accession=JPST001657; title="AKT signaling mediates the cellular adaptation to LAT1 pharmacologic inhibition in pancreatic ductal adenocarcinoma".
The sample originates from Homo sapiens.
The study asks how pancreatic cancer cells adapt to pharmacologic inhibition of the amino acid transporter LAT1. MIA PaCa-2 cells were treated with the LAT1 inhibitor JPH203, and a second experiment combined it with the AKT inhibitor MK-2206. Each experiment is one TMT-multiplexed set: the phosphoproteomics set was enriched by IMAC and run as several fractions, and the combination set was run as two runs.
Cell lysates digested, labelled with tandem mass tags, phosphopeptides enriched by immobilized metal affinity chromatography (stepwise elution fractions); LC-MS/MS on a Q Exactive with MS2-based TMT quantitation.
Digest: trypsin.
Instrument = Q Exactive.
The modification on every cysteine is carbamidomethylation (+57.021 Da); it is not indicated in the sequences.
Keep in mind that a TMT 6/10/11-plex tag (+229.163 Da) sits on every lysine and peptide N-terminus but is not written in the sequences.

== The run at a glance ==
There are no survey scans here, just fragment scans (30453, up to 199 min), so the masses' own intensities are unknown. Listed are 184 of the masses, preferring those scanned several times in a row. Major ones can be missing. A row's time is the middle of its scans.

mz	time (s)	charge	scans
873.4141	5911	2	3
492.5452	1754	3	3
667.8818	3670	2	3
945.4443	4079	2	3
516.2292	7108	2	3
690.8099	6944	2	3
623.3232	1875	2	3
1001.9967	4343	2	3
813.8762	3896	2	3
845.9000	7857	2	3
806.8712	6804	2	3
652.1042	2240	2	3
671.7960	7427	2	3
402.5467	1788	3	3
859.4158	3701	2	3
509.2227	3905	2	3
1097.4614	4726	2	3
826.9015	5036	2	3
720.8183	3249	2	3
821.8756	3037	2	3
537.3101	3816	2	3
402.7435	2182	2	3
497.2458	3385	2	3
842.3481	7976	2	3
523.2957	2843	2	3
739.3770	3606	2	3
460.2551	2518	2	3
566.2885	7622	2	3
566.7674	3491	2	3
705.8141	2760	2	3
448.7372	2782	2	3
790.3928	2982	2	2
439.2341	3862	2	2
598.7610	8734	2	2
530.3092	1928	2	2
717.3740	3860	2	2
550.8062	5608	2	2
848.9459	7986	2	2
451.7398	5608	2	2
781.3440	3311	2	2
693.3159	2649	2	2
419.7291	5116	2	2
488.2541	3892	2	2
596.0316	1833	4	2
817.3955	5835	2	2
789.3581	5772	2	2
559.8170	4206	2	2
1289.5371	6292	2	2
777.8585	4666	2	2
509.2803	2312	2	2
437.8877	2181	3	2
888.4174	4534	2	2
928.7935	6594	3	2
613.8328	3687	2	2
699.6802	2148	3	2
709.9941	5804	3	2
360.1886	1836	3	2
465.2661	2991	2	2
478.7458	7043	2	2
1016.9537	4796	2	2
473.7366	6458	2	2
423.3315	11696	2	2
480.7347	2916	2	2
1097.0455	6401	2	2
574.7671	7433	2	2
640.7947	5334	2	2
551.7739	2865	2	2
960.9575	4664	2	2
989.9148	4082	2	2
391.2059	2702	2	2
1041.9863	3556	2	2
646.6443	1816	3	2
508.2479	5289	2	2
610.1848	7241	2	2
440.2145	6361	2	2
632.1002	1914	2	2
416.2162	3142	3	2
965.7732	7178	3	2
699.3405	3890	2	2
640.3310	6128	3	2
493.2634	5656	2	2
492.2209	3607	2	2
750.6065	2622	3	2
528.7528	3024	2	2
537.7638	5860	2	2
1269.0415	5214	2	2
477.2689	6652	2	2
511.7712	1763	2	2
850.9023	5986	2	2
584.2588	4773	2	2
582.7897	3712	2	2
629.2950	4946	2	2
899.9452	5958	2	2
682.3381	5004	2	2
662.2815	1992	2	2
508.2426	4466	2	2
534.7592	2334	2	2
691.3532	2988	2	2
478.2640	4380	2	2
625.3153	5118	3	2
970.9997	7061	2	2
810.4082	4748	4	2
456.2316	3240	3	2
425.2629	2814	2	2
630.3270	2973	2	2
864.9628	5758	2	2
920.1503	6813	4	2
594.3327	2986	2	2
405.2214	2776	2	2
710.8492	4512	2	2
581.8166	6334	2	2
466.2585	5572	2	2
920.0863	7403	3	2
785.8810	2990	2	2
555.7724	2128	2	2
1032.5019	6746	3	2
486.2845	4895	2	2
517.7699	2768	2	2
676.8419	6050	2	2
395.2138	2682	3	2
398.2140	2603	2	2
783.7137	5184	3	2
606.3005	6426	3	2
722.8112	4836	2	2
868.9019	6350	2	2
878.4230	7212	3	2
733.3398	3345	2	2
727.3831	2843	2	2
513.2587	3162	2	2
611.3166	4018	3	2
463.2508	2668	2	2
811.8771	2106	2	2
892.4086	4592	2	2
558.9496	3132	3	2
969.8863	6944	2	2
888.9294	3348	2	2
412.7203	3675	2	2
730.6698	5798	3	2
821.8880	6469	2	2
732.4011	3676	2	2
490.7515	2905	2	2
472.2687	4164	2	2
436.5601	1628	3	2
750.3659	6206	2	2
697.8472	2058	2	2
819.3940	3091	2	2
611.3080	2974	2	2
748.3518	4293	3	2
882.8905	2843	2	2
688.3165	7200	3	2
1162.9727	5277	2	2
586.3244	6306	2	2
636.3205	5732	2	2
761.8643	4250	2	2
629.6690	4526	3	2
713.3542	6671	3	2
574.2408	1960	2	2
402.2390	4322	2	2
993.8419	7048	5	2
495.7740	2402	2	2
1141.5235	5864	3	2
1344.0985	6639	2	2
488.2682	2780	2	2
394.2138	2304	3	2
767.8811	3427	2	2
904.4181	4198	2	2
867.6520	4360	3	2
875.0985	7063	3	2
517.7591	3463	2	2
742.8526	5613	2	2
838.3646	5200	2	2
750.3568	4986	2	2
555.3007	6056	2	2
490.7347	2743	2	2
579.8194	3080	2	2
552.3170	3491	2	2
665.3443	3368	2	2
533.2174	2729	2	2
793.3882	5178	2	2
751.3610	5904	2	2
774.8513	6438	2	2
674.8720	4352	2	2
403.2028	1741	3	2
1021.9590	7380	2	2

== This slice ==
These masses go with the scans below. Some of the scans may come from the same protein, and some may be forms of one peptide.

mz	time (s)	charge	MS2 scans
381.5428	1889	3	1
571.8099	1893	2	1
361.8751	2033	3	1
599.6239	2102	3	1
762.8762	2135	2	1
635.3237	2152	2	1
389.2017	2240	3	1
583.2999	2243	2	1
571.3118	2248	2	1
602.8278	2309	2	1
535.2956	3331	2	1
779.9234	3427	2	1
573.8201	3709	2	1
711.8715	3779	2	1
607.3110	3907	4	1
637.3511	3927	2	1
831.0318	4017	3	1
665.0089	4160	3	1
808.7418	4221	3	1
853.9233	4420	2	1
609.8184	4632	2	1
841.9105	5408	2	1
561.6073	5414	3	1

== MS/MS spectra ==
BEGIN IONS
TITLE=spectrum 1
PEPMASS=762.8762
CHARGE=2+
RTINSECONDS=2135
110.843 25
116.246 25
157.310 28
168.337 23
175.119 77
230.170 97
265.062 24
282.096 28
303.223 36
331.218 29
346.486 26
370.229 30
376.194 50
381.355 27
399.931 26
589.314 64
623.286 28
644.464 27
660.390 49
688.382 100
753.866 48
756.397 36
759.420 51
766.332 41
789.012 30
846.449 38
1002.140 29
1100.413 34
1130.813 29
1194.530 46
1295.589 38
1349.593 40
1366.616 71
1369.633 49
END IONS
Assignment: TGSGGVASSSESNR (0.99)
From: Splicing factor 3A subunit 2 (SF3A2, Q15428)
Fragment assignments: 175.119 y1, 230.170 whole tag, 303.223 a1, 331.218 b1, 370.229 b2-H2O, 376.194 y3, 589.314 b5, 660.390 a6, 688.382 b6, 753.866 p-H2O^2, 759.420 b7, 766.332 y7, 846.449 b8, 1194.530 y13

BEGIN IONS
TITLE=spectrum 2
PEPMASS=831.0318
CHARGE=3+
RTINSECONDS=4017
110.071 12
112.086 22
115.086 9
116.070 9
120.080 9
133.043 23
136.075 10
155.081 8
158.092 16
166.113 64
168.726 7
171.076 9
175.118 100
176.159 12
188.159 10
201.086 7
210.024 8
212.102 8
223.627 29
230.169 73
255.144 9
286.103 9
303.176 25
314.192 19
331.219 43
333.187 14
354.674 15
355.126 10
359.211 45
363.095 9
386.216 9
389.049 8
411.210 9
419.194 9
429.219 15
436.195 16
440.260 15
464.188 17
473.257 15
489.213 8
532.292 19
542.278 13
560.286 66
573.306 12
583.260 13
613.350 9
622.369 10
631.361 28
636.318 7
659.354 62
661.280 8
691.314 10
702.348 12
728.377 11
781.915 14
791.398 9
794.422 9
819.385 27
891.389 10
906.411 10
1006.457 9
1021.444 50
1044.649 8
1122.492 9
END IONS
Assignment: ENSVCSDTSESSAAEFDDRR (0.99)
From: Unconventional prefoldin RPB5 interactor 1 (URI1, O94763)
Fragment assignments: 112.086 imm R-NH3, 120.080 imm F, 133.043 imm C(cam), 158.092 y1-NH3, 166.113 y2^2, 175.118 y1, 201.086 int AE, 223.627 y3^2, 230.169 whole tag, 314.192 y2-NH3, 331.219 y2, 354.674 y5^2, 359.211 b1, 363.095 int CSD, 419.194 y6^2, 429.219 y3-NH3, 473.257 b2, 532.292 a3, 542.278 b3-H2O, 560.286 b3, 631.361 a4, 659.354 b4, 691.314 y5-NH3, 819.385 b5, 891.389 y7-NH3, 906.411 b6, 1021.444 b7, 1122.492 b8

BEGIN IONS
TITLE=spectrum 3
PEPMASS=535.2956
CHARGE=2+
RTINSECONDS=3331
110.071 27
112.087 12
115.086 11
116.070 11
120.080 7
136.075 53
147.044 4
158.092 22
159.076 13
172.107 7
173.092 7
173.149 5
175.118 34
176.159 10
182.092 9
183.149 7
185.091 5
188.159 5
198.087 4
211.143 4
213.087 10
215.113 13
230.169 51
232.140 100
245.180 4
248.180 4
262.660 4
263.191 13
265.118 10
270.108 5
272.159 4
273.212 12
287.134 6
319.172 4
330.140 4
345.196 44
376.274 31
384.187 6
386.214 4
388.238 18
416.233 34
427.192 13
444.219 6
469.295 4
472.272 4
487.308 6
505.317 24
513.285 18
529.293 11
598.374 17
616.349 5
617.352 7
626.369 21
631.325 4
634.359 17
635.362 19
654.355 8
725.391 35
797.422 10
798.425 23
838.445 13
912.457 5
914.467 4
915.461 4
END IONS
Assignment: DAPLPDGR (0.99)
From: Mediator of RNA polymerase II transcription subunit 1 (MED1, Q15648)
Fragment assignments: 112.087 imm R-NH3, 158.092 y1-NH3, 175.118 y1, 183.149 int PL-CO, 185.091 int PD-CO, 211.143 int PL, 213.087 int PD, 215.113 y2-NH3, 230.169 whole tag, 232.140 y2, 270.108 int PDG, 330.140 y3-NH3, 345.196 b1, 388.238 a2, 416.233 b2, 427.192 y4-NH3, 444.219 y4, 513.285 b3, 598.374 a4, 626.369 b4, 654.355 y6, 725.391 y7, 838.445 b6

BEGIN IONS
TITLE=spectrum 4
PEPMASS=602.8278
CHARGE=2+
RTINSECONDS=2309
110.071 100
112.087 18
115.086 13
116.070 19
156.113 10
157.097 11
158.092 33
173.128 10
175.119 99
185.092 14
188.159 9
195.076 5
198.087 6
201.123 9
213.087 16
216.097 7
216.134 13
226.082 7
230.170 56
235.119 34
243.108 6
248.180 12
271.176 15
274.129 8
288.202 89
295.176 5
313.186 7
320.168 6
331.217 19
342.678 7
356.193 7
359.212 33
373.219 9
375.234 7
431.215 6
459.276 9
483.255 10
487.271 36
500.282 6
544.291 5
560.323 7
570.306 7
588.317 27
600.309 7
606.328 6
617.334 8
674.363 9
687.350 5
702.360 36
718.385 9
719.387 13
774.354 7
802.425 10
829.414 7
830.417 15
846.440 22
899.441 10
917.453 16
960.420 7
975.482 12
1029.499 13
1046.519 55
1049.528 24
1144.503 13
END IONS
Assignment: EQTNQSLR (0.99)
From: G patch domain-containing protein 4 (GPATCH4, Q5T3I0)
Fragment assignments: 112.087 imm R-NH3, 158.092 y1-NH3, 173.128 int SL-CO, 175.119 y1, 198.087 int TN-H2O, 201.123 int SL, 216.097 int TN, 230.170 whole tag, 243.108 int NQ, 271.176 y2-NH3, 288.202 y2, 331.217 a1, 359.212 b1, 375.234 y3, 459.276 a2, 487.271 b2, 560.323 a3, 570.306 b3-H2O, 588.317 b3, 600.309 y5-NH3, 617.334 y5, 674.363 a4, 702.360 b4, 718.385 y6, 802.425 a5, 829.414 y7-NH3, 830.417 b5, 846.440 y7, 899.441 b6-H2O, 917.453 b6

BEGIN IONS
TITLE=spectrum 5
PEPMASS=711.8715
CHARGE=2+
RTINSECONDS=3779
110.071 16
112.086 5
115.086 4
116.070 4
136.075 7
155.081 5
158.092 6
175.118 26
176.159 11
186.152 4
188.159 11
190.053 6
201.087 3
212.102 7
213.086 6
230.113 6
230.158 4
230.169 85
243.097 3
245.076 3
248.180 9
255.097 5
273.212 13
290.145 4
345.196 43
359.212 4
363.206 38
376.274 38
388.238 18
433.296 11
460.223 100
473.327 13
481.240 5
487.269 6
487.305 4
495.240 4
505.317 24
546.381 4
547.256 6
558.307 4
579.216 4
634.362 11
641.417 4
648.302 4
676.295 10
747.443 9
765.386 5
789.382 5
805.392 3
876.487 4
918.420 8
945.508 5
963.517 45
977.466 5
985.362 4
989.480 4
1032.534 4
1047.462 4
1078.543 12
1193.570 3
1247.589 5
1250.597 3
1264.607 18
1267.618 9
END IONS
Assignment: DN(deam)SELEEK (0.99)
From: DNA repair protein RAD50 (RAD50, Q92878)
Fragment assignments: 230.169 whole tag, 345.196 b1, 376.274 y1, 460.223 b2, 487.305 y2-H2O, 505.317 y2, 547.256 b3, 634.362 y3, 648.302 a4, 676.295 b4, 747.443 y4, 789.382 b5, 876.487 y5, 918.420 b6, 945.508 y6-H2O, 963.517 y6, 1047.462 b7, 1078.543 y7

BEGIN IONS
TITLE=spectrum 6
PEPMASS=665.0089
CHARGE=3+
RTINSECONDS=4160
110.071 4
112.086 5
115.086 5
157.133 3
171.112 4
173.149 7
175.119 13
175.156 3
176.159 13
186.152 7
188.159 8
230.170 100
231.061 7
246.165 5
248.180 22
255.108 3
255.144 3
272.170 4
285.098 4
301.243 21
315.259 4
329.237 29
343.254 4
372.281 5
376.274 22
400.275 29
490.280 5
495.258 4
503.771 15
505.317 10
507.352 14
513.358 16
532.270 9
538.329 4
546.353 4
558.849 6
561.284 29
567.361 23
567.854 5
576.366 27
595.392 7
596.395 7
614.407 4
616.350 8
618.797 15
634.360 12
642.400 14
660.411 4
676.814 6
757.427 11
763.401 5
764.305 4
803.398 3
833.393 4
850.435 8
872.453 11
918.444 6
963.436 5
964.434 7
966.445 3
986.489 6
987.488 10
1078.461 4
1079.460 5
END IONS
Assignment: VALEN(deam)DDRSEEEK (0.99)
From: Ataxin-2 (ATXN2, Q99700)
Fragment assignments: 112.086 imm R-NH3, 230.170 whole tag, 231.061 int N(deam)D, 301.243 a1, 329.237 b1, 372.281 a2, 376.274 y1, 400.275 b2, 495.258 y6-NH3^2, 503.771 y6^2, 505.317 y2, 513.358 b3, 561.284 y7^2, 614.407 a4, 616.350 y3-H2O, 618.797 y8^2, 634.360 y3, 642.400 b4, 757.427 b5, 763.401 y4, 850.435 y5, 872.453 b6, 987.488 b7

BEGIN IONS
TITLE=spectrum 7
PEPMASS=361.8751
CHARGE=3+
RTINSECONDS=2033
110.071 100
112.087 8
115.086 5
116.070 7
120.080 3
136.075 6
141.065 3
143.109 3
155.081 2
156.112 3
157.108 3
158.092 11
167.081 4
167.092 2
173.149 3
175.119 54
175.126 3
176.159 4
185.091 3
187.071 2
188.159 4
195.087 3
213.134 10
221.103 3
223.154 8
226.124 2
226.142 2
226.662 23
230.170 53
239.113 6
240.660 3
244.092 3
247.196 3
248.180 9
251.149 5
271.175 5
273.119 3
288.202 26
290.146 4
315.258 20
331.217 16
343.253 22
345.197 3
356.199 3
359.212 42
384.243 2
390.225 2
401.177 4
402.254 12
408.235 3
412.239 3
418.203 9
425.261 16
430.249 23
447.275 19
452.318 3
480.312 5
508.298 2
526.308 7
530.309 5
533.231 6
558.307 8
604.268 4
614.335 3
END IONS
Assignment: EAQTHIR (0.99)
From: Dehydrogenase/reductase SDR family member 11 (DHRS11, Q6UWP2)
Fragment assignments: 110.071 imm H, 112.087 imm R-NH3, 157.108 y1-H2O, 158.092 y1-NH3, 175.119 y1, 213.134 y3^2, 221.103 int TH-H2O, 223.154 int HI-CO, 230.170 whole tag, 239.113 int TH, 251.149 int HI, 271.175 y2-NH3, 288.202 y2, 331.217 a1, 356.199 p-NH3^3, 359.212 b1, 402.254 a2, 408.235 y3-NH3, 412.239 b2-H2O, 425.261 y3, 430.249 b2, 508.298 y4-H2O, 526.308 y4, 530.309 a3, 558.307 b3

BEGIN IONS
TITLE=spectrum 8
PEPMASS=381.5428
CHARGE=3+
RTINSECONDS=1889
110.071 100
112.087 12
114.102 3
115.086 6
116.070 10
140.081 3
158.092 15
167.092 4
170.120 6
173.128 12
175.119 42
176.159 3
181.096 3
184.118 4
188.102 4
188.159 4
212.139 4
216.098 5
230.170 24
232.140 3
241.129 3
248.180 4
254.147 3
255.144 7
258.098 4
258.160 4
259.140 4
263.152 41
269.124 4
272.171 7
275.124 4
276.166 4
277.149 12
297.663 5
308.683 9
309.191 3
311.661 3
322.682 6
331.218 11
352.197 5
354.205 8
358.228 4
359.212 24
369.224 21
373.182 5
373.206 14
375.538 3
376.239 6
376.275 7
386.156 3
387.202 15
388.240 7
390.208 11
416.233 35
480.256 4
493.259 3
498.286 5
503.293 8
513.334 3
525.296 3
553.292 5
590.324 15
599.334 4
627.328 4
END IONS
Assignment: EGHSINTR (0.99)
From: Ataxin-2 (ATXN2, Q99700)
Fragment assignments: 110.071 imm H, 112.087 imm R-NH3, 158.092 y1-NH3, 175.119 y1, 188.102 int NT-CO, 216.098 int NT, 230.170 whole tag, 259.140 y2-NH3, 276.166 y2, 277.149 b3^2, 311.661 b4-H2O^2, 331.218 a1, 359.212 b1, 373.182 y3-NH3, 375.538 p-H2O^3, 388.240 a2, 390.208 y3, 416.233 b2, 503.293 y4, 525.296 a3, 553.292 b3, 590.324 y5

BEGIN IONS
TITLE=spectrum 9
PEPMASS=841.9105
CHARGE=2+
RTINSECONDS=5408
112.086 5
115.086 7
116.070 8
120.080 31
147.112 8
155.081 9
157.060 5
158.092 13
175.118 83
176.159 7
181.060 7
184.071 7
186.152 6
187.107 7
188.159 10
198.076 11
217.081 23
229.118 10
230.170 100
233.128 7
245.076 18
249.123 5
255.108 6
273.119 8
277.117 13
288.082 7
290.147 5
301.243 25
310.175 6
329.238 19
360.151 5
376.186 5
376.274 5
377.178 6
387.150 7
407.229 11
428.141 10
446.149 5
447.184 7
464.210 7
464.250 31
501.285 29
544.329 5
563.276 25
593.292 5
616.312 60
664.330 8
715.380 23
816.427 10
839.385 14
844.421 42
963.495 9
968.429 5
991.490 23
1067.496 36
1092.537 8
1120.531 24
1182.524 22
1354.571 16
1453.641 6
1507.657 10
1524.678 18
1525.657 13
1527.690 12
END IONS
Assignment: VGDDVEFEVSSDR (0.99)
From: Cold shock domain-containing protein E1 (CSDE1, O75534)
Fragment assignments: 112.086 imm R-NH3, 120.080 imm F, 158.092 y1-NH3, 175.118 y1, 187.107 int VS, 229.118 int VE, 230.170 whole tag, 249.123 int EF-CO, 273.119 y2-NH3, 277.117 int EF, 288.082 int GDD, 290.147 y2, 301.243 a1, 329.238 b1, 360.151 y3-NH3, 376.186 int VEF, 377.178 y3, 387.150 int GDDV, 447.184 y4-NH3, 464.210 y4, 501.285 b3, 563.276 y5, 616.312 b4, 715.380 b5, 816.427 a6, 839.385 y7, 844.421 b6, 963.495 a7, 968.429 y8, 991.490 b7, 1067.496 y9, 1092.537 a8, 1120.531 b8, 1182.524 y10, 1354.571 y12

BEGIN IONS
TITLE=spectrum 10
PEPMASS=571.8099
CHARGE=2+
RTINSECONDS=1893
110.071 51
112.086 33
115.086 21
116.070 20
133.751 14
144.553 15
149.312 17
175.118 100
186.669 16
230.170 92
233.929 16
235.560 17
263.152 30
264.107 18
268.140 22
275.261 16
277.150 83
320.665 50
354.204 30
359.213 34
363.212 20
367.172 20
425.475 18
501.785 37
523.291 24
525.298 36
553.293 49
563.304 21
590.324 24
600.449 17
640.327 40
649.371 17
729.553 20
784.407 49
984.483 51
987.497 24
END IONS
Same neutral mass as scan 8, at another charge and at about the same time. Recurring here: scan 8's b1, b3, y1 and y5.
Assignment: EGHSINTR (0.80); alternatively something unlisted (0.20)
From: Ataxin-2 (ATXN2, Q99700), if the peptide is right
Fragment assignments: 110.071 imm H, 112.086 imm R-NH3, 175.118 y1, 230.170 whole tag, 320.665 b4^2, 359.213 b1, 525.298 a3, 553.293 b3, 563.304 p-NH3^2, 590.324 y5, 640.327 b4, 784.407 y7

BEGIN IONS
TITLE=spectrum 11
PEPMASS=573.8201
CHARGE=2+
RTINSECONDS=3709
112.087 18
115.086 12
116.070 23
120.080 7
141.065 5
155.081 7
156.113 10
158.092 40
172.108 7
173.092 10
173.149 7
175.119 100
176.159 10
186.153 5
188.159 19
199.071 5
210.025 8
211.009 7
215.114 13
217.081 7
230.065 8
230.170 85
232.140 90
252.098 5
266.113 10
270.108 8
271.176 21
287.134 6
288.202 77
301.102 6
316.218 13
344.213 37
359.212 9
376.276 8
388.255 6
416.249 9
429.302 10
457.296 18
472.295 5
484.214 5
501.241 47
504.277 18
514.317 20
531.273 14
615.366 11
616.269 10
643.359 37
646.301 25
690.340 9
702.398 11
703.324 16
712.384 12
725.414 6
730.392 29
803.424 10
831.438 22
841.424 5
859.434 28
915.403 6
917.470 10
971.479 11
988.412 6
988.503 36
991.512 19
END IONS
Assignment: NLGESEIR (0.99)
From: Isoform 4 of 26S proteasome non-ATPase regulatory subunit 6 (PSMD6, Q15008-4) (or a close relative)
Fragment assignments: 112.087 imm R-NH3, 158.092 y1-NH3, 175.119 y1, 199.071 int ES-H2O, 217.081 int ES, 230.170 whole tag, 271.176 y2-NH3, 288.202 y2, 316.218 a1, 344.213 b1, 429.302 a2, 457.296 b2, 504.277 y4, 514.317 b3, 615.366 a4, 643.359 b4, 690.340 y6, 702.398 a5, 712.384 b5-H2O, 730.392 b5, 803.424 y7, 831.438 a6, 841.424 b6-H2O, 859.434 b6

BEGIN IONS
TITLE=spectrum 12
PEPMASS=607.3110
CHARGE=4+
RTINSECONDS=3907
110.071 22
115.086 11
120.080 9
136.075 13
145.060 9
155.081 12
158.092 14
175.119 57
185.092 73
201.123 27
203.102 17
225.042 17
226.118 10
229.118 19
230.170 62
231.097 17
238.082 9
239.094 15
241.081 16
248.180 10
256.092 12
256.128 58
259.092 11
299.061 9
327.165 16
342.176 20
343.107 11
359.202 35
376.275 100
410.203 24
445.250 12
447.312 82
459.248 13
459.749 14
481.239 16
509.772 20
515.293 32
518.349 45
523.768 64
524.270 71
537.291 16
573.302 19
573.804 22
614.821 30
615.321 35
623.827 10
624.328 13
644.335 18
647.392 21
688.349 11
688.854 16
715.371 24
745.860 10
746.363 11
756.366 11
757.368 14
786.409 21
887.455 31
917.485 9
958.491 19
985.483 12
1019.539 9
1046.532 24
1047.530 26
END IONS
Assignment: RSEVSEEVTEN(deam)GTEEAAK isolated at M+2 (0.90)
From: DNA-directed RNA polymerase I subunit RPA43 (POLR1F, Q3B726)
Fragment assignments: 230.170 whole tag, 376.275 y1, 447.312 y2, 459.248 b6^2, 459.749 b6^2+i, 518.349 y3, 523.768 b7^2, 524.270 b7^2+i, 573.302 b8^2, 573.804 b8^2+i, 614.821 b9-H2O^2, 615.321 b9-H2O^2+i, 623.827 b9^2, 624.328 b9^2+i, 647.392 y4, 688.349 b10^2, 688.854 b10^2+i, 745.860 b11^2, 746.363 b11^2+i, 917.485 b6, 1046.532 b7, 1047.530 b7+i

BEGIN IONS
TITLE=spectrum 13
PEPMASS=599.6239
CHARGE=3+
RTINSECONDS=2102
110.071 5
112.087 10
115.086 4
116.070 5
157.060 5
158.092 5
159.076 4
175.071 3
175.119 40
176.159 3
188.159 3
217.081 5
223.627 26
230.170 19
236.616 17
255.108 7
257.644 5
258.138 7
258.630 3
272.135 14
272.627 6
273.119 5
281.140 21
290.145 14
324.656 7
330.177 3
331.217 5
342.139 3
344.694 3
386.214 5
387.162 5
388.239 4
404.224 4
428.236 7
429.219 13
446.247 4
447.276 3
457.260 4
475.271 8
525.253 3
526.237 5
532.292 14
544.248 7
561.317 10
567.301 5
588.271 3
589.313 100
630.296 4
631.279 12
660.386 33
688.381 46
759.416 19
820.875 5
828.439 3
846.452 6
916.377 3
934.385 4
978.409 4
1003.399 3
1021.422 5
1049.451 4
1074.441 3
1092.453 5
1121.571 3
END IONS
Compared with scan 1, this peptide measures about 272.11 Da heavier. Shared peaks include that scan's b1, b5, b6, b7, b8 and y1.
Assignment: TGSGGVASSSESN(deam)RDR (0.99)
From: Splicing factor 3A subunit 2 (SF3A2, Q15428)
Fragment assignments: 112.087 imm R-NH3, 157.060 int SS-H2O, 158.092 y1-NH3, 159.076 int AS, 175.071 int SS, 175.119 y1, 217.081 int SE, 223.627 y3^2, 230.170 whole tag, 272.135 y2-H2O, 272.627 y4-NH3^2, 273.119 y2-NH3, 281.140 y4^2, 290.145 y2, 324.656 y5^2, 331.217 b1, 387.162 int N(deam)RD, 388.239 b2, 428.236 y3-H2O, 429.219 y3-NH3, 446.247 y3, 447.276 a3, 457.260 b3-H2O, 475.271 b3, 532.292 b4, 544.248 y4-NH3, 561.317 a5, 589.313 b5, 630.296 y5-H2O, 631.279 y5-NH3, 660.386 a6, 688.381 b6, 759.416 b7, 828.439 b8-H2O, 846.452 b8, 934.385 y8-NH3, 1021.422 y9-NH3, 1092.453 y10-NH3

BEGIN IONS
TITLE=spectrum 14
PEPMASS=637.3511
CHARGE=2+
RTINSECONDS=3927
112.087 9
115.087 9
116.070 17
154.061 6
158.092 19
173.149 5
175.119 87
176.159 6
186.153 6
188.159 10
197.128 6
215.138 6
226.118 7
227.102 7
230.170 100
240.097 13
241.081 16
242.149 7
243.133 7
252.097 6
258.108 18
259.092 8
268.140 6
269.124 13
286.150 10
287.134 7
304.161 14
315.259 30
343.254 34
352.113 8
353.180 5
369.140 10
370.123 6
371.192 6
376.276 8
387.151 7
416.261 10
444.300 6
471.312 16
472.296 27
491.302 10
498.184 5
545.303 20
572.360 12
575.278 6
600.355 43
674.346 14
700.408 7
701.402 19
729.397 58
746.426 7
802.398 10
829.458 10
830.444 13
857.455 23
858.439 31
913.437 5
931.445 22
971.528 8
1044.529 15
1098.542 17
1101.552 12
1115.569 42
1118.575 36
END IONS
Assignment: LEQEQLER (0.95); alternatively IQEEELQR (0.05)
The evidence is split between these peptides.
From: Protein enabled homolog (ENAH, Q8N8S7)
Fragment assignments (first sequence): 112.087 imm R-NH3, 158.092 y1-NH3, 175.119 y1, 215.138 int LE-CO, 230.170 whole tag, 240.097 int EQ-H2O, 242.149 int QL, 243.133 int LE, 258.108 int EQ, 286.150 y2-H2O, 287.134 y2-NH3, 304.161 y2, 315.259 a1, 343.254 b1, 353.180 int EQL-H2O, 369.140 int EQE-H2O, 371.192 int EQL, 387.151 int EQE, 444.300 a2, 472.296 b2, 545.303 y4, 572.360 a3, 600.355 b3, 674.346 y5, 701.402 a4, 729.397 b4, 802.398 y6, 829.458 a5, 857.455 b5, 913.437 y7-H2O, 931.445 y7

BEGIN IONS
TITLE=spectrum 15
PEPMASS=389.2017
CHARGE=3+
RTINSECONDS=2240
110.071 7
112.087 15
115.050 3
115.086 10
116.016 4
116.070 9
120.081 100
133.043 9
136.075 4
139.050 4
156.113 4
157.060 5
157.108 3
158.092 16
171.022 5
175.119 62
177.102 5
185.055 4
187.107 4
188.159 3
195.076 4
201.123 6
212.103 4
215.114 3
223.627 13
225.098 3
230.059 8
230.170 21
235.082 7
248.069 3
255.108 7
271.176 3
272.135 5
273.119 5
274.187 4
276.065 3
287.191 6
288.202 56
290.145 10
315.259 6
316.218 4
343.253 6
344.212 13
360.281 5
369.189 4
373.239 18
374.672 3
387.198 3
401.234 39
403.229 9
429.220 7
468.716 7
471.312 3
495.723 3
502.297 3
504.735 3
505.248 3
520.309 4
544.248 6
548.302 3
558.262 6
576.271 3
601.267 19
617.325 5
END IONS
Assignment: GGGFGDRDR (0.99)
From: Probable ATP-dependent RNA helicase DDX17 (DDX17, Q92841)
Fragment assignments: 112.087 imm R-NH3, 115.050 int GG, 120.081 imm F, 157.108 y1-H2O, 158.092 y1-NH3, 175.119 y1, 215.114 y3-NH3^2, 223.627 y3^2, 230.170 whole tag, 272.135 y2-H2O, 273.119 y2-NH3, 287.191 b1, 290.145 y2, 316.218 a2, 344.212 b2, 373.239 a3, 374.672 y6-NH3^2, 401.234 b3, 429.220 y3-NH3, 520.309 a4, 544.248 y4-NH3, 548.302 b4, 601.267 y5-NH3

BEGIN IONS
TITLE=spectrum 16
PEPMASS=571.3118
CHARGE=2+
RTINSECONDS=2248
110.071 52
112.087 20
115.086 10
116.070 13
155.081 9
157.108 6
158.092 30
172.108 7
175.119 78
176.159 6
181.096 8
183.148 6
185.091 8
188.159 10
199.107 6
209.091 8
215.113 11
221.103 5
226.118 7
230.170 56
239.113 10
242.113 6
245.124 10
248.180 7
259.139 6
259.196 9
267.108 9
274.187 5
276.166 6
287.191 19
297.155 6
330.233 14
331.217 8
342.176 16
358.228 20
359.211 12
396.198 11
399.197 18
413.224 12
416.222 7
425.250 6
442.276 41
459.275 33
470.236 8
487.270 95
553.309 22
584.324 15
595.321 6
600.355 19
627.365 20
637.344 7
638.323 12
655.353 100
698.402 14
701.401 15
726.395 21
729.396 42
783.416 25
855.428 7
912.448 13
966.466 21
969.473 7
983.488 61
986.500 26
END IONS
Assignment: GAEPAAGPSR (0.99)
From: Rab11 family-interacting protein 5 (RAB11FIP5, Q9BXF6)
Fragment assignments: 112.087 imm R-NH3, 155.081 int GP, 157.108 y1-H2O, 158.092 y1-NH3, 175.119 y1, 185.091 int PS, 226.118 int AGP, 230.170 whole tag, 242.113 int GPS, 245.124 y2-NH3, 259.196 a1, 287.191 b1, 297.155 int PAAG, 330.233 a2, 342.176 y3-NH3, 358.228 b2, 399.197 y4-NH3, 416.222 y4, 459.275 a3, 470.236 y5-NH3, 487.270 b3, 584.324 b4, 627.365 a5, 637.344 b5-H2O, 638.323 y7-NH3, 655.353 b5, 698.402 a6, 726.395 b6, 783.416 b7, 855.428 y9

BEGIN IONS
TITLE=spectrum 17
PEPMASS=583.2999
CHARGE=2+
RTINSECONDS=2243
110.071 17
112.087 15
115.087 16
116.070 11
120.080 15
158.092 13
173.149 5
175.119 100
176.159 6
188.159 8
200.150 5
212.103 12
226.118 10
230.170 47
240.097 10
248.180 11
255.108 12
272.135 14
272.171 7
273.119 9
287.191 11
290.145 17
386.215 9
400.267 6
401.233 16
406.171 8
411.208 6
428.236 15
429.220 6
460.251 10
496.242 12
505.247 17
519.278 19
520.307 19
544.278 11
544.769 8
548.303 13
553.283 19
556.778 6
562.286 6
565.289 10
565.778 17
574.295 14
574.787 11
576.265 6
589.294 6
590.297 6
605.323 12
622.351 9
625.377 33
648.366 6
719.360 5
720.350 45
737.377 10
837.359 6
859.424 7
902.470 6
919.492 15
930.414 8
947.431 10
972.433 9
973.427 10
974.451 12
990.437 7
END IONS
Same neutral mass as scan 15, at another charge and at about the same time. Shared peaks include that scan's b1, b3, b4, y1 and y2.
Assignment: GGGFGDRDR (0.99)
From: Probable ATP-dependent RNA helicase DDX17 (DDX17, Q92841)
Fragment assignments: 112.087 imm R-NH3, 120.080 imm F, 158.092 y1-NH3, 175.119 y1, 230.170 whole tag, 272.135 y2-H2O, 273.119 y2-NH3, 287.191 b1, 290.145 y2, 401.233 b3, 428.236 y3-H2O, 429.220 y3-NH3, 496.242 b8^2, 520.307 a4, 548.303 b4, 574.295 p-H2O^2, 574.787 p-NH3^2, 605.323 b5, 720.350 b6, 859.424 b7-NH3, 974.451 b8-NH3

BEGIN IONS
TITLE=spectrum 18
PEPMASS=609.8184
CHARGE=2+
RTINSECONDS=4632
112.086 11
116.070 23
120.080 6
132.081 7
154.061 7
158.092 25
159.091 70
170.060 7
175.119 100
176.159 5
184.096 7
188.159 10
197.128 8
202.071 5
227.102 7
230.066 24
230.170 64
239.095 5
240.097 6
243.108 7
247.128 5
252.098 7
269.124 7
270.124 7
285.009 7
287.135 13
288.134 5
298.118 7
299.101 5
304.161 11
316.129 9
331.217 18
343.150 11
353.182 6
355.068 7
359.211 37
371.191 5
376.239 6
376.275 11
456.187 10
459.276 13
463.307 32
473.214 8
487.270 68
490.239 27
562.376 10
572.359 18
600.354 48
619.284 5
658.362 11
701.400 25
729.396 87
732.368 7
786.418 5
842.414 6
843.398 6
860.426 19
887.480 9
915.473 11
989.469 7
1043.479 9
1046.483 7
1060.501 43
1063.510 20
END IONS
Assignment: EQLEWER (0.99)
From: Protein enabled homolog (ENAH, Q8N8S7)
Fragment assignments: 112.086 imm R-NH3, 158.092 y1-NH3, 159.091 imm W, 175.119 y1, 230.170 whole tag, 287.135 y2-NH3, 288.134 int EW-CO, 298.118 int EW-H2O, 304.161 y2, 316.129 int EW, 331.217 a1, 353.182 int QLE-H2O, 359.211 b1, 371.191 int QLE, 459.276 a2, 473.214 y3-NH3, 487.270 b2, 490.239 y3, 572.359 a3, 600.354 b3, 619.284 y4, 701.400 a4, 729.396 b4, 732.368 y5, 842.414 y6-H2O, 843.398 y6-NH3, 860.426 y6, 887.480 a5, 915.473 b5

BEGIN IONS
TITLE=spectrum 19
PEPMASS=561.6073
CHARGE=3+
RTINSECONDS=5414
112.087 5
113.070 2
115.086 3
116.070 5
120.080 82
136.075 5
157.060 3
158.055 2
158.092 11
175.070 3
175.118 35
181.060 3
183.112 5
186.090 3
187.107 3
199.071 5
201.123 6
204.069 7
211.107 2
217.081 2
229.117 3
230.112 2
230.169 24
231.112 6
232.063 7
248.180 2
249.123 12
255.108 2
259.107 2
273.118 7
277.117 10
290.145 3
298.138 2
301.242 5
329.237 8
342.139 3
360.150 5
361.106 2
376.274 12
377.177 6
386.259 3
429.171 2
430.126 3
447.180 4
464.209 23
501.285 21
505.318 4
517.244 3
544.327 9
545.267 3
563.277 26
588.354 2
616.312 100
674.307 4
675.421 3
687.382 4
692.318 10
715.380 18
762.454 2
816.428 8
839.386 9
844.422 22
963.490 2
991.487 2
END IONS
Same neutral mass as scan 9, at another charge and at about the same time. Shared peaks include scan 9's b6, b7, y1, y2, y3, y4, y5 and y7.
Assignment: VGDDVEFEVSSDR (0.99)
From: Cold shock domain-containing protein E1 (CSDE1, O75534)
Fragment assignments: 112.087 imm R-NH3, 120.080 imm F, 157.060 int SS-H2O, 158.092 y1-NH3, 175.070 int SS, 175.118 y1, 187.107 int VS, 201.123 int VE-CO, 211.107 int VE-H2O, 229.117 int VE, 230.169 whole tag, 249.123 int EF-CO, 259.107 int EF-H2O, 273.118 y2-NH3, 277.117 int EF, 290.145 y2, 301.242 a1, 329.237 b1, 360.150 y3-NH3, 377.177 y3, 386.259 b2, 447.180 y4-NH3, 464.209 y4, 501.285 b3, 545.267 y5-H2O, 563.277 y5, 616.312 b4, 674.307 y6-H2O, 687.382 a5, 692.318 y6, 715.380 b5, 816.428 a6, 839.386 y7, 844.422 b6, 963.490 a7, 991.487 b7

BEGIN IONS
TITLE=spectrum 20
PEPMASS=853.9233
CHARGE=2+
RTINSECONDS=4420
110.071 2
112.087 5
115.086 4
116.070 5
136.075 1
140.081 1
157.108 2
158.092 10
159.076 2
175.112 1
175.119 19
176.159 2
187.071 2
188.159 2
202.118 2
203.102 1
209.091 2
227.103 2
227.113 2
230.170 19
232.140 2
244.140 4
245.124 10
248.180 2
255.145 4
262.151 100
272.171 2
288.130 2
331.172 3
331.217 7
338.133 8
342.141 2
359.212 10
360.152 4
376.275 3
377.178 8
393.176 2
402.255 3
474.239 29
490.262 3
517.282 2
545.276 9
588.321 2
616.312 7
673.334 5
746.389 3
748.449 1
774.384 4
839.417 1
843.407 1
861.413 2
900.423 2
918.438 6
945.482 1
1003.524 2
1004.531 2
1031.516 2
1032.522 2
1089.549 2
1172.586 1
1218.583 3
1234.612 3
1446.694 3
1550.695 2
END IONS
Assignment: EDAAGTSGLGELN(deam)SR (0.99)
From: G patch domain-containing protein 4 (GPATCH4, Q5T3I0)
Fragment assignments: 112.087 imm R-NH3, 157.108 y1-H2O, 158.092 y1-NH3, 159.076 int GT, 175.119 y1, 187.071 int DA, 230.170 whole tag, 244.140 y2-H2O, 245.124 y2-NH3, 262.151 y2, 331.217 a1, 359.212 b1, 360.152 y3-NH3, 377.178 y3, 474.239 b2, 490.262 y4, 517.282 a3, 545.276 b3, 588.321 a4, 616.312 b4, 673.334 b5, 746.389 a6, 774.384 b6, 843.407 b7-H2O, 861.413 b7, 900.423 b8-H2O, 918.438 b8, 1003.524 a9, 1004.531 a9+i, 1031.516 b9

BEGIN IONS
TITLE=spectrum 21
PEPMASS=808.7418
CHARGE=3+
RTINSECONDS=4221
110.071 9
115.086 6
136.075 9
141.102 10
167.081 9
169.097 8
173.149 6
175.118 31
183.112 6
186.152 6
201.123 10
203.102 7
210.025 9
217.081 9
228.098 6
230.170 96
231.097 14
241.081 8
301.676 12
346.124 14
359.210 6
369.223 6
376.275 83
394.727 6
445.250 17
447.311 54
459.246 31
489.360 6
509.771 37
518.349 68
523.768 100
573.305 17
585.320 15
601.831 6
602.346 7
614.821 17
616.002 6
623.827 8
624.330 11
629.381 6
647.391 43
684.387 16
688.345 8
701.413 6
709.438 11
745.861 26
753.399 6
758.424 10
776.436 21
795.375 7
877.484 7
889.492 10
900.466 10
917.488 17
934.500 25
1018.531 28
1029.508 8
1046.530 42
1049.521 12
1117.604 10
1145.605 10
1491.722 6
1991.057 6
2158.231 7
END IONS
Assignment: RSEVSEEVTEN(deam)GTEEAAK (0.99)
From: DNA-directed RNA polymerase I subunit RPA43 (POLR1F, Q3B726)
Fragment assignments: 183.112 int VT-H2O, 201.123 int VT, 203.102 int TE-CO, 217.081 int SE, 230.170 whole tag, 231.097 int TE, 301.676 b3^2, 346.124 int SEE, 376.275 y1, 394.727 b5^2, 447.311 y2, 459.246 b6^2, 518.349 y3, 523.768 b7^2, 573.305 b8^2, 585.320 b3-NH3, 602.346 b3, 614.821 b9-H2O^2, 623.827 b9^2, 624.330 b9^2+i, 629.381 y4-H2O, 647.391 y4, 684.387 b4-NH3, 688.345 b10^2, 701.413 b4, 745.861 b11^2, 758.424 y5-H2O, 776.436 y5, 877.484 y6, 889.492 a6, 900.466 b6-NH3, 917.488 b6, 934.500 y7, 1018.531 a7, 1029.508 b7-NH3, 1046.530 b7, 1049.521 y8, 1117.604 a8, 1145.605 b8

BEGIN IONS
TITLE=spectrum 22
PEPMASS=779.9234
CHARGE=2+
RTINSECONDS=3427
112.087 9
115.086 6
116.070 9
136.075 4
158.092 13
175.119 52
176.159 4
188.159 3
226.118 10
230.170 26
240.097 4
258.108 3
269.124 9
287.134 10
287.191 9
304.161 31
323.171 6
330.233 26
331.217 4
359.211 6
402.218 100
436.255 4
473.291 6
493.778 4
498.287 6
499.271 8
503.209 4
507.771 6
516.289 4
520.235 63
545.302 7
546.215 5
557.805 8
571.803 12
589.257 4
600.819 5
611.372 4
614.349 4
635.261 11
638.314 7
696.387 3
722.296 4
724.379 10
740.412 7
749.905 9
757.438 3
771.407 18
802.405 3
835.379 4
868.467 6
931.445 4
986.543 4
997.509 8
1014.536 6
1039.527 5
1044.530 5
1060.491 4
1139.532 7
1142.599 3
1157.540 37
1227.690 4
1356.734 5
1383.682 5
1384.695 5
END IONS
Against scan 14, the neutral mass is about 285.14 Da heavier. Shared peaks include that scan's y1, y2, y4, y6 and y7. Moved by the same mass: scan 14's b2 to 757.438 (b4 here), b4 to 1014.536 (b6 here), b5 to 1142.599 (b7 here).
Assignment: ERLEQEQLER (0.99)
From: Protein enabled homolog (ENAH, Q8N8S7)
Fragment assignments: 112.087 imm R-NH3, 158.092 y1-NH3, 175.119 y1, 230.170 whole tag, 287.134 y2-NH3, 304.161 y2, 331.217 a1, 359.211 b1, 498.287 b2-NH3, 507.771 b6^2, 545.302 y4, 571.803 b7^2, 600.819 y9^2, 611.372 b3-NH3, 740.412 b4-NH3, 757.438 b4, 771.407 p-NH3^2, 802.405 y6, 868.467 b5-NH3, 931.445 y7, 986.543 a6, 997.509 b6-NH3, 1014.536 b6, 1044.530 y8, 1142.599 b7

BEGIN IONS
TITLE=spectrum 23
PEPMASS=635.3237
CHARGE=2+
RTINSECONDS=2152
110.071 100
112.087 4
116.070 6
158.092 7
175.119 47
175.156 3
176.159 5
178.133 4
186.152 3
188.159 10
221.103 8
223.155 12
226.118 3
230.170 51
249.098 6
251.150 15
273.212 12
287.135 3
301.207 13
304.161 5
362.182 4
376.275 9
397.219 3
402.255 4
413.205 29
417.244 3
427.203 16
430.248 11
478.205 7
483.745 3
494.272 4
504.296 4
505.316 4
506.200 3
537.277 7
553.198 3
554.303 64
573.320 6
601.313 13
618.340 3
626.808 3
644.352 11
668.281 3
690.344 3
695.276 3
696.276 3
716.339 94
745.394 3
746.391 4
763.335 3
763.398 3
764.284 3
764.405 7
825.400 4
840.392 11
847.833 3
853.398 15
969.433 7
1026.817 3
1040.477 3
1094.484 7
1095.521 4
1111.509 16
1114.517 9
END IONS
Assignment: AEGNDHIER (0.99)
From: BOS complex subunit NOMO1 (NOMO1, Q15155) (or a close relative)
Fragment assignments: 110.071 imm H, 112.087 imm R-NH3, 158.092 y1-NH3, 175.119 y1, 223.155 int HI-CO, 230.170 whole tag, 251.150 int HI, 273.212 a1, 287.135 y2-NH3, 301.207 b1, 304.161 y2, 402.255 a2, 417.244 y3, 427.203 b6^2, 430.248 b2, 483.745 b7^2, 537.277 y4-NH3, 554.303 y4, 573.320 a4, 601.313 b4, 626.808 p-NH3^2, 716.339 b5, 825.400 a6, 840.392 y7, 853.398 b6, 969.433 y8, 1095.521 b8

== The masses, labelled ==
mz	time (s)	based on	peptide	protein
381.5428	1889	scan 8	EGHSINTR	ATXN2
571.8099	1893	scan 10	EGHSINTR (uncertain)	ATXN2, if the peptide is right
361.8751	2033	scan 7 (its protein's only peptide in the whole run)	EAQTHIR	DHRS11 (rests on one peptide)
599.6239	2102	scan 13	TGSGGVASSSESN(deam)RDR	SF3A2
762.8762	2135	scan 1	TGSGGVASSSESNR	SF3A2
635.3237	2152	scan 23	AEGNDHIER	NOMO1 (or a close relative)
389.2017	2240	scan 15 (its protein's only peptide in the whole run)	GGGFGDRDR	DDX17 (rests on one peptide)
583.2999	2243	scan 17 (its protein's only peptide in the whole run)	GGGFGDRDR	DDX17 (rests on one peptide)
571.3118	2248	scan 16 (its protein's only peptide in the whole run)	GAEPAAGPSR	RAB11FIP5 (rests on one peptide)
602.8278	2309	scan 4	EQTNQSLR	GPATCH4
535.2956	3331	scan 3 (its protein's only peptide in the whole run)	DAPLPDGR	MED1 (rests on one peptide)
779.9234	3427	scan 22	ERLEQEQLER	ENAH
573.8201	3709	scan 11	NLGESEIR	PSMD6 (or a close relative)
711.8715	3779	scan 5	DN(deam)SELEEK	RAD50
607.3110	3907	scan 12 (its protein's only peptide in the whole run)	RSEVSEEVTEN(deam)GTEEAAK isolated at M+2	POLR1F (rests on one peptide)
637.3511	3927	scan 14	LEQEQLER	ENAH
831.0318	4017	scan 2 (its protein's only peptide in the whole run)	ENSVCSDTSESSAAEFDDRR	URI1 (rests on one peptide)
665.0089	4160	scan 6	VALEN(deam)DDRSEEEK	ATXN2
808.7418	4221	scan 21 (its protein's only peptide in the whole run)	RSEVSEEVTEN(deam)GTEEAAK	POLR1F (rests on one peptide)
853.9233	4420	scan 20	EDAAGTSGLGELN(deam)SR	GPATCH4
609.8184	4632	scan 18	EQLEWER	ENAH
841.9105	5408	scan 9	VGDDVEFEVSSDR	CSDE1
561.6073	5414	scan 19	VGDDVEFEVSSDR	CSDE1

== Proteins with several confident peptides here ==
- Scans 1 and 13: 2 peptides of Splicing factor 3A subunit 2 (SF3A2, Q15428). These scans cover residues 11-26 of its 464 residues.
- Scans 4 and 20: 2 peptides of G patch domain-containing protein 4 (GPATCH4, Q5T3I0). These scans cover residues 266-288 of its 446 residues.
- Scans 6 and 8: 2 peptides of Ataxin-2 (ATXN2, Q99700). These scans cover residues 458-470 and 482-489 of its 1313 residues. Scan 10 may belong here too.
- Scans 14, 18 and 22: 3 peptides of Protein enabled homolog (ENAH, Q8N8S7). These scans cover residues 184-193 and 254-260 of its 591 residues.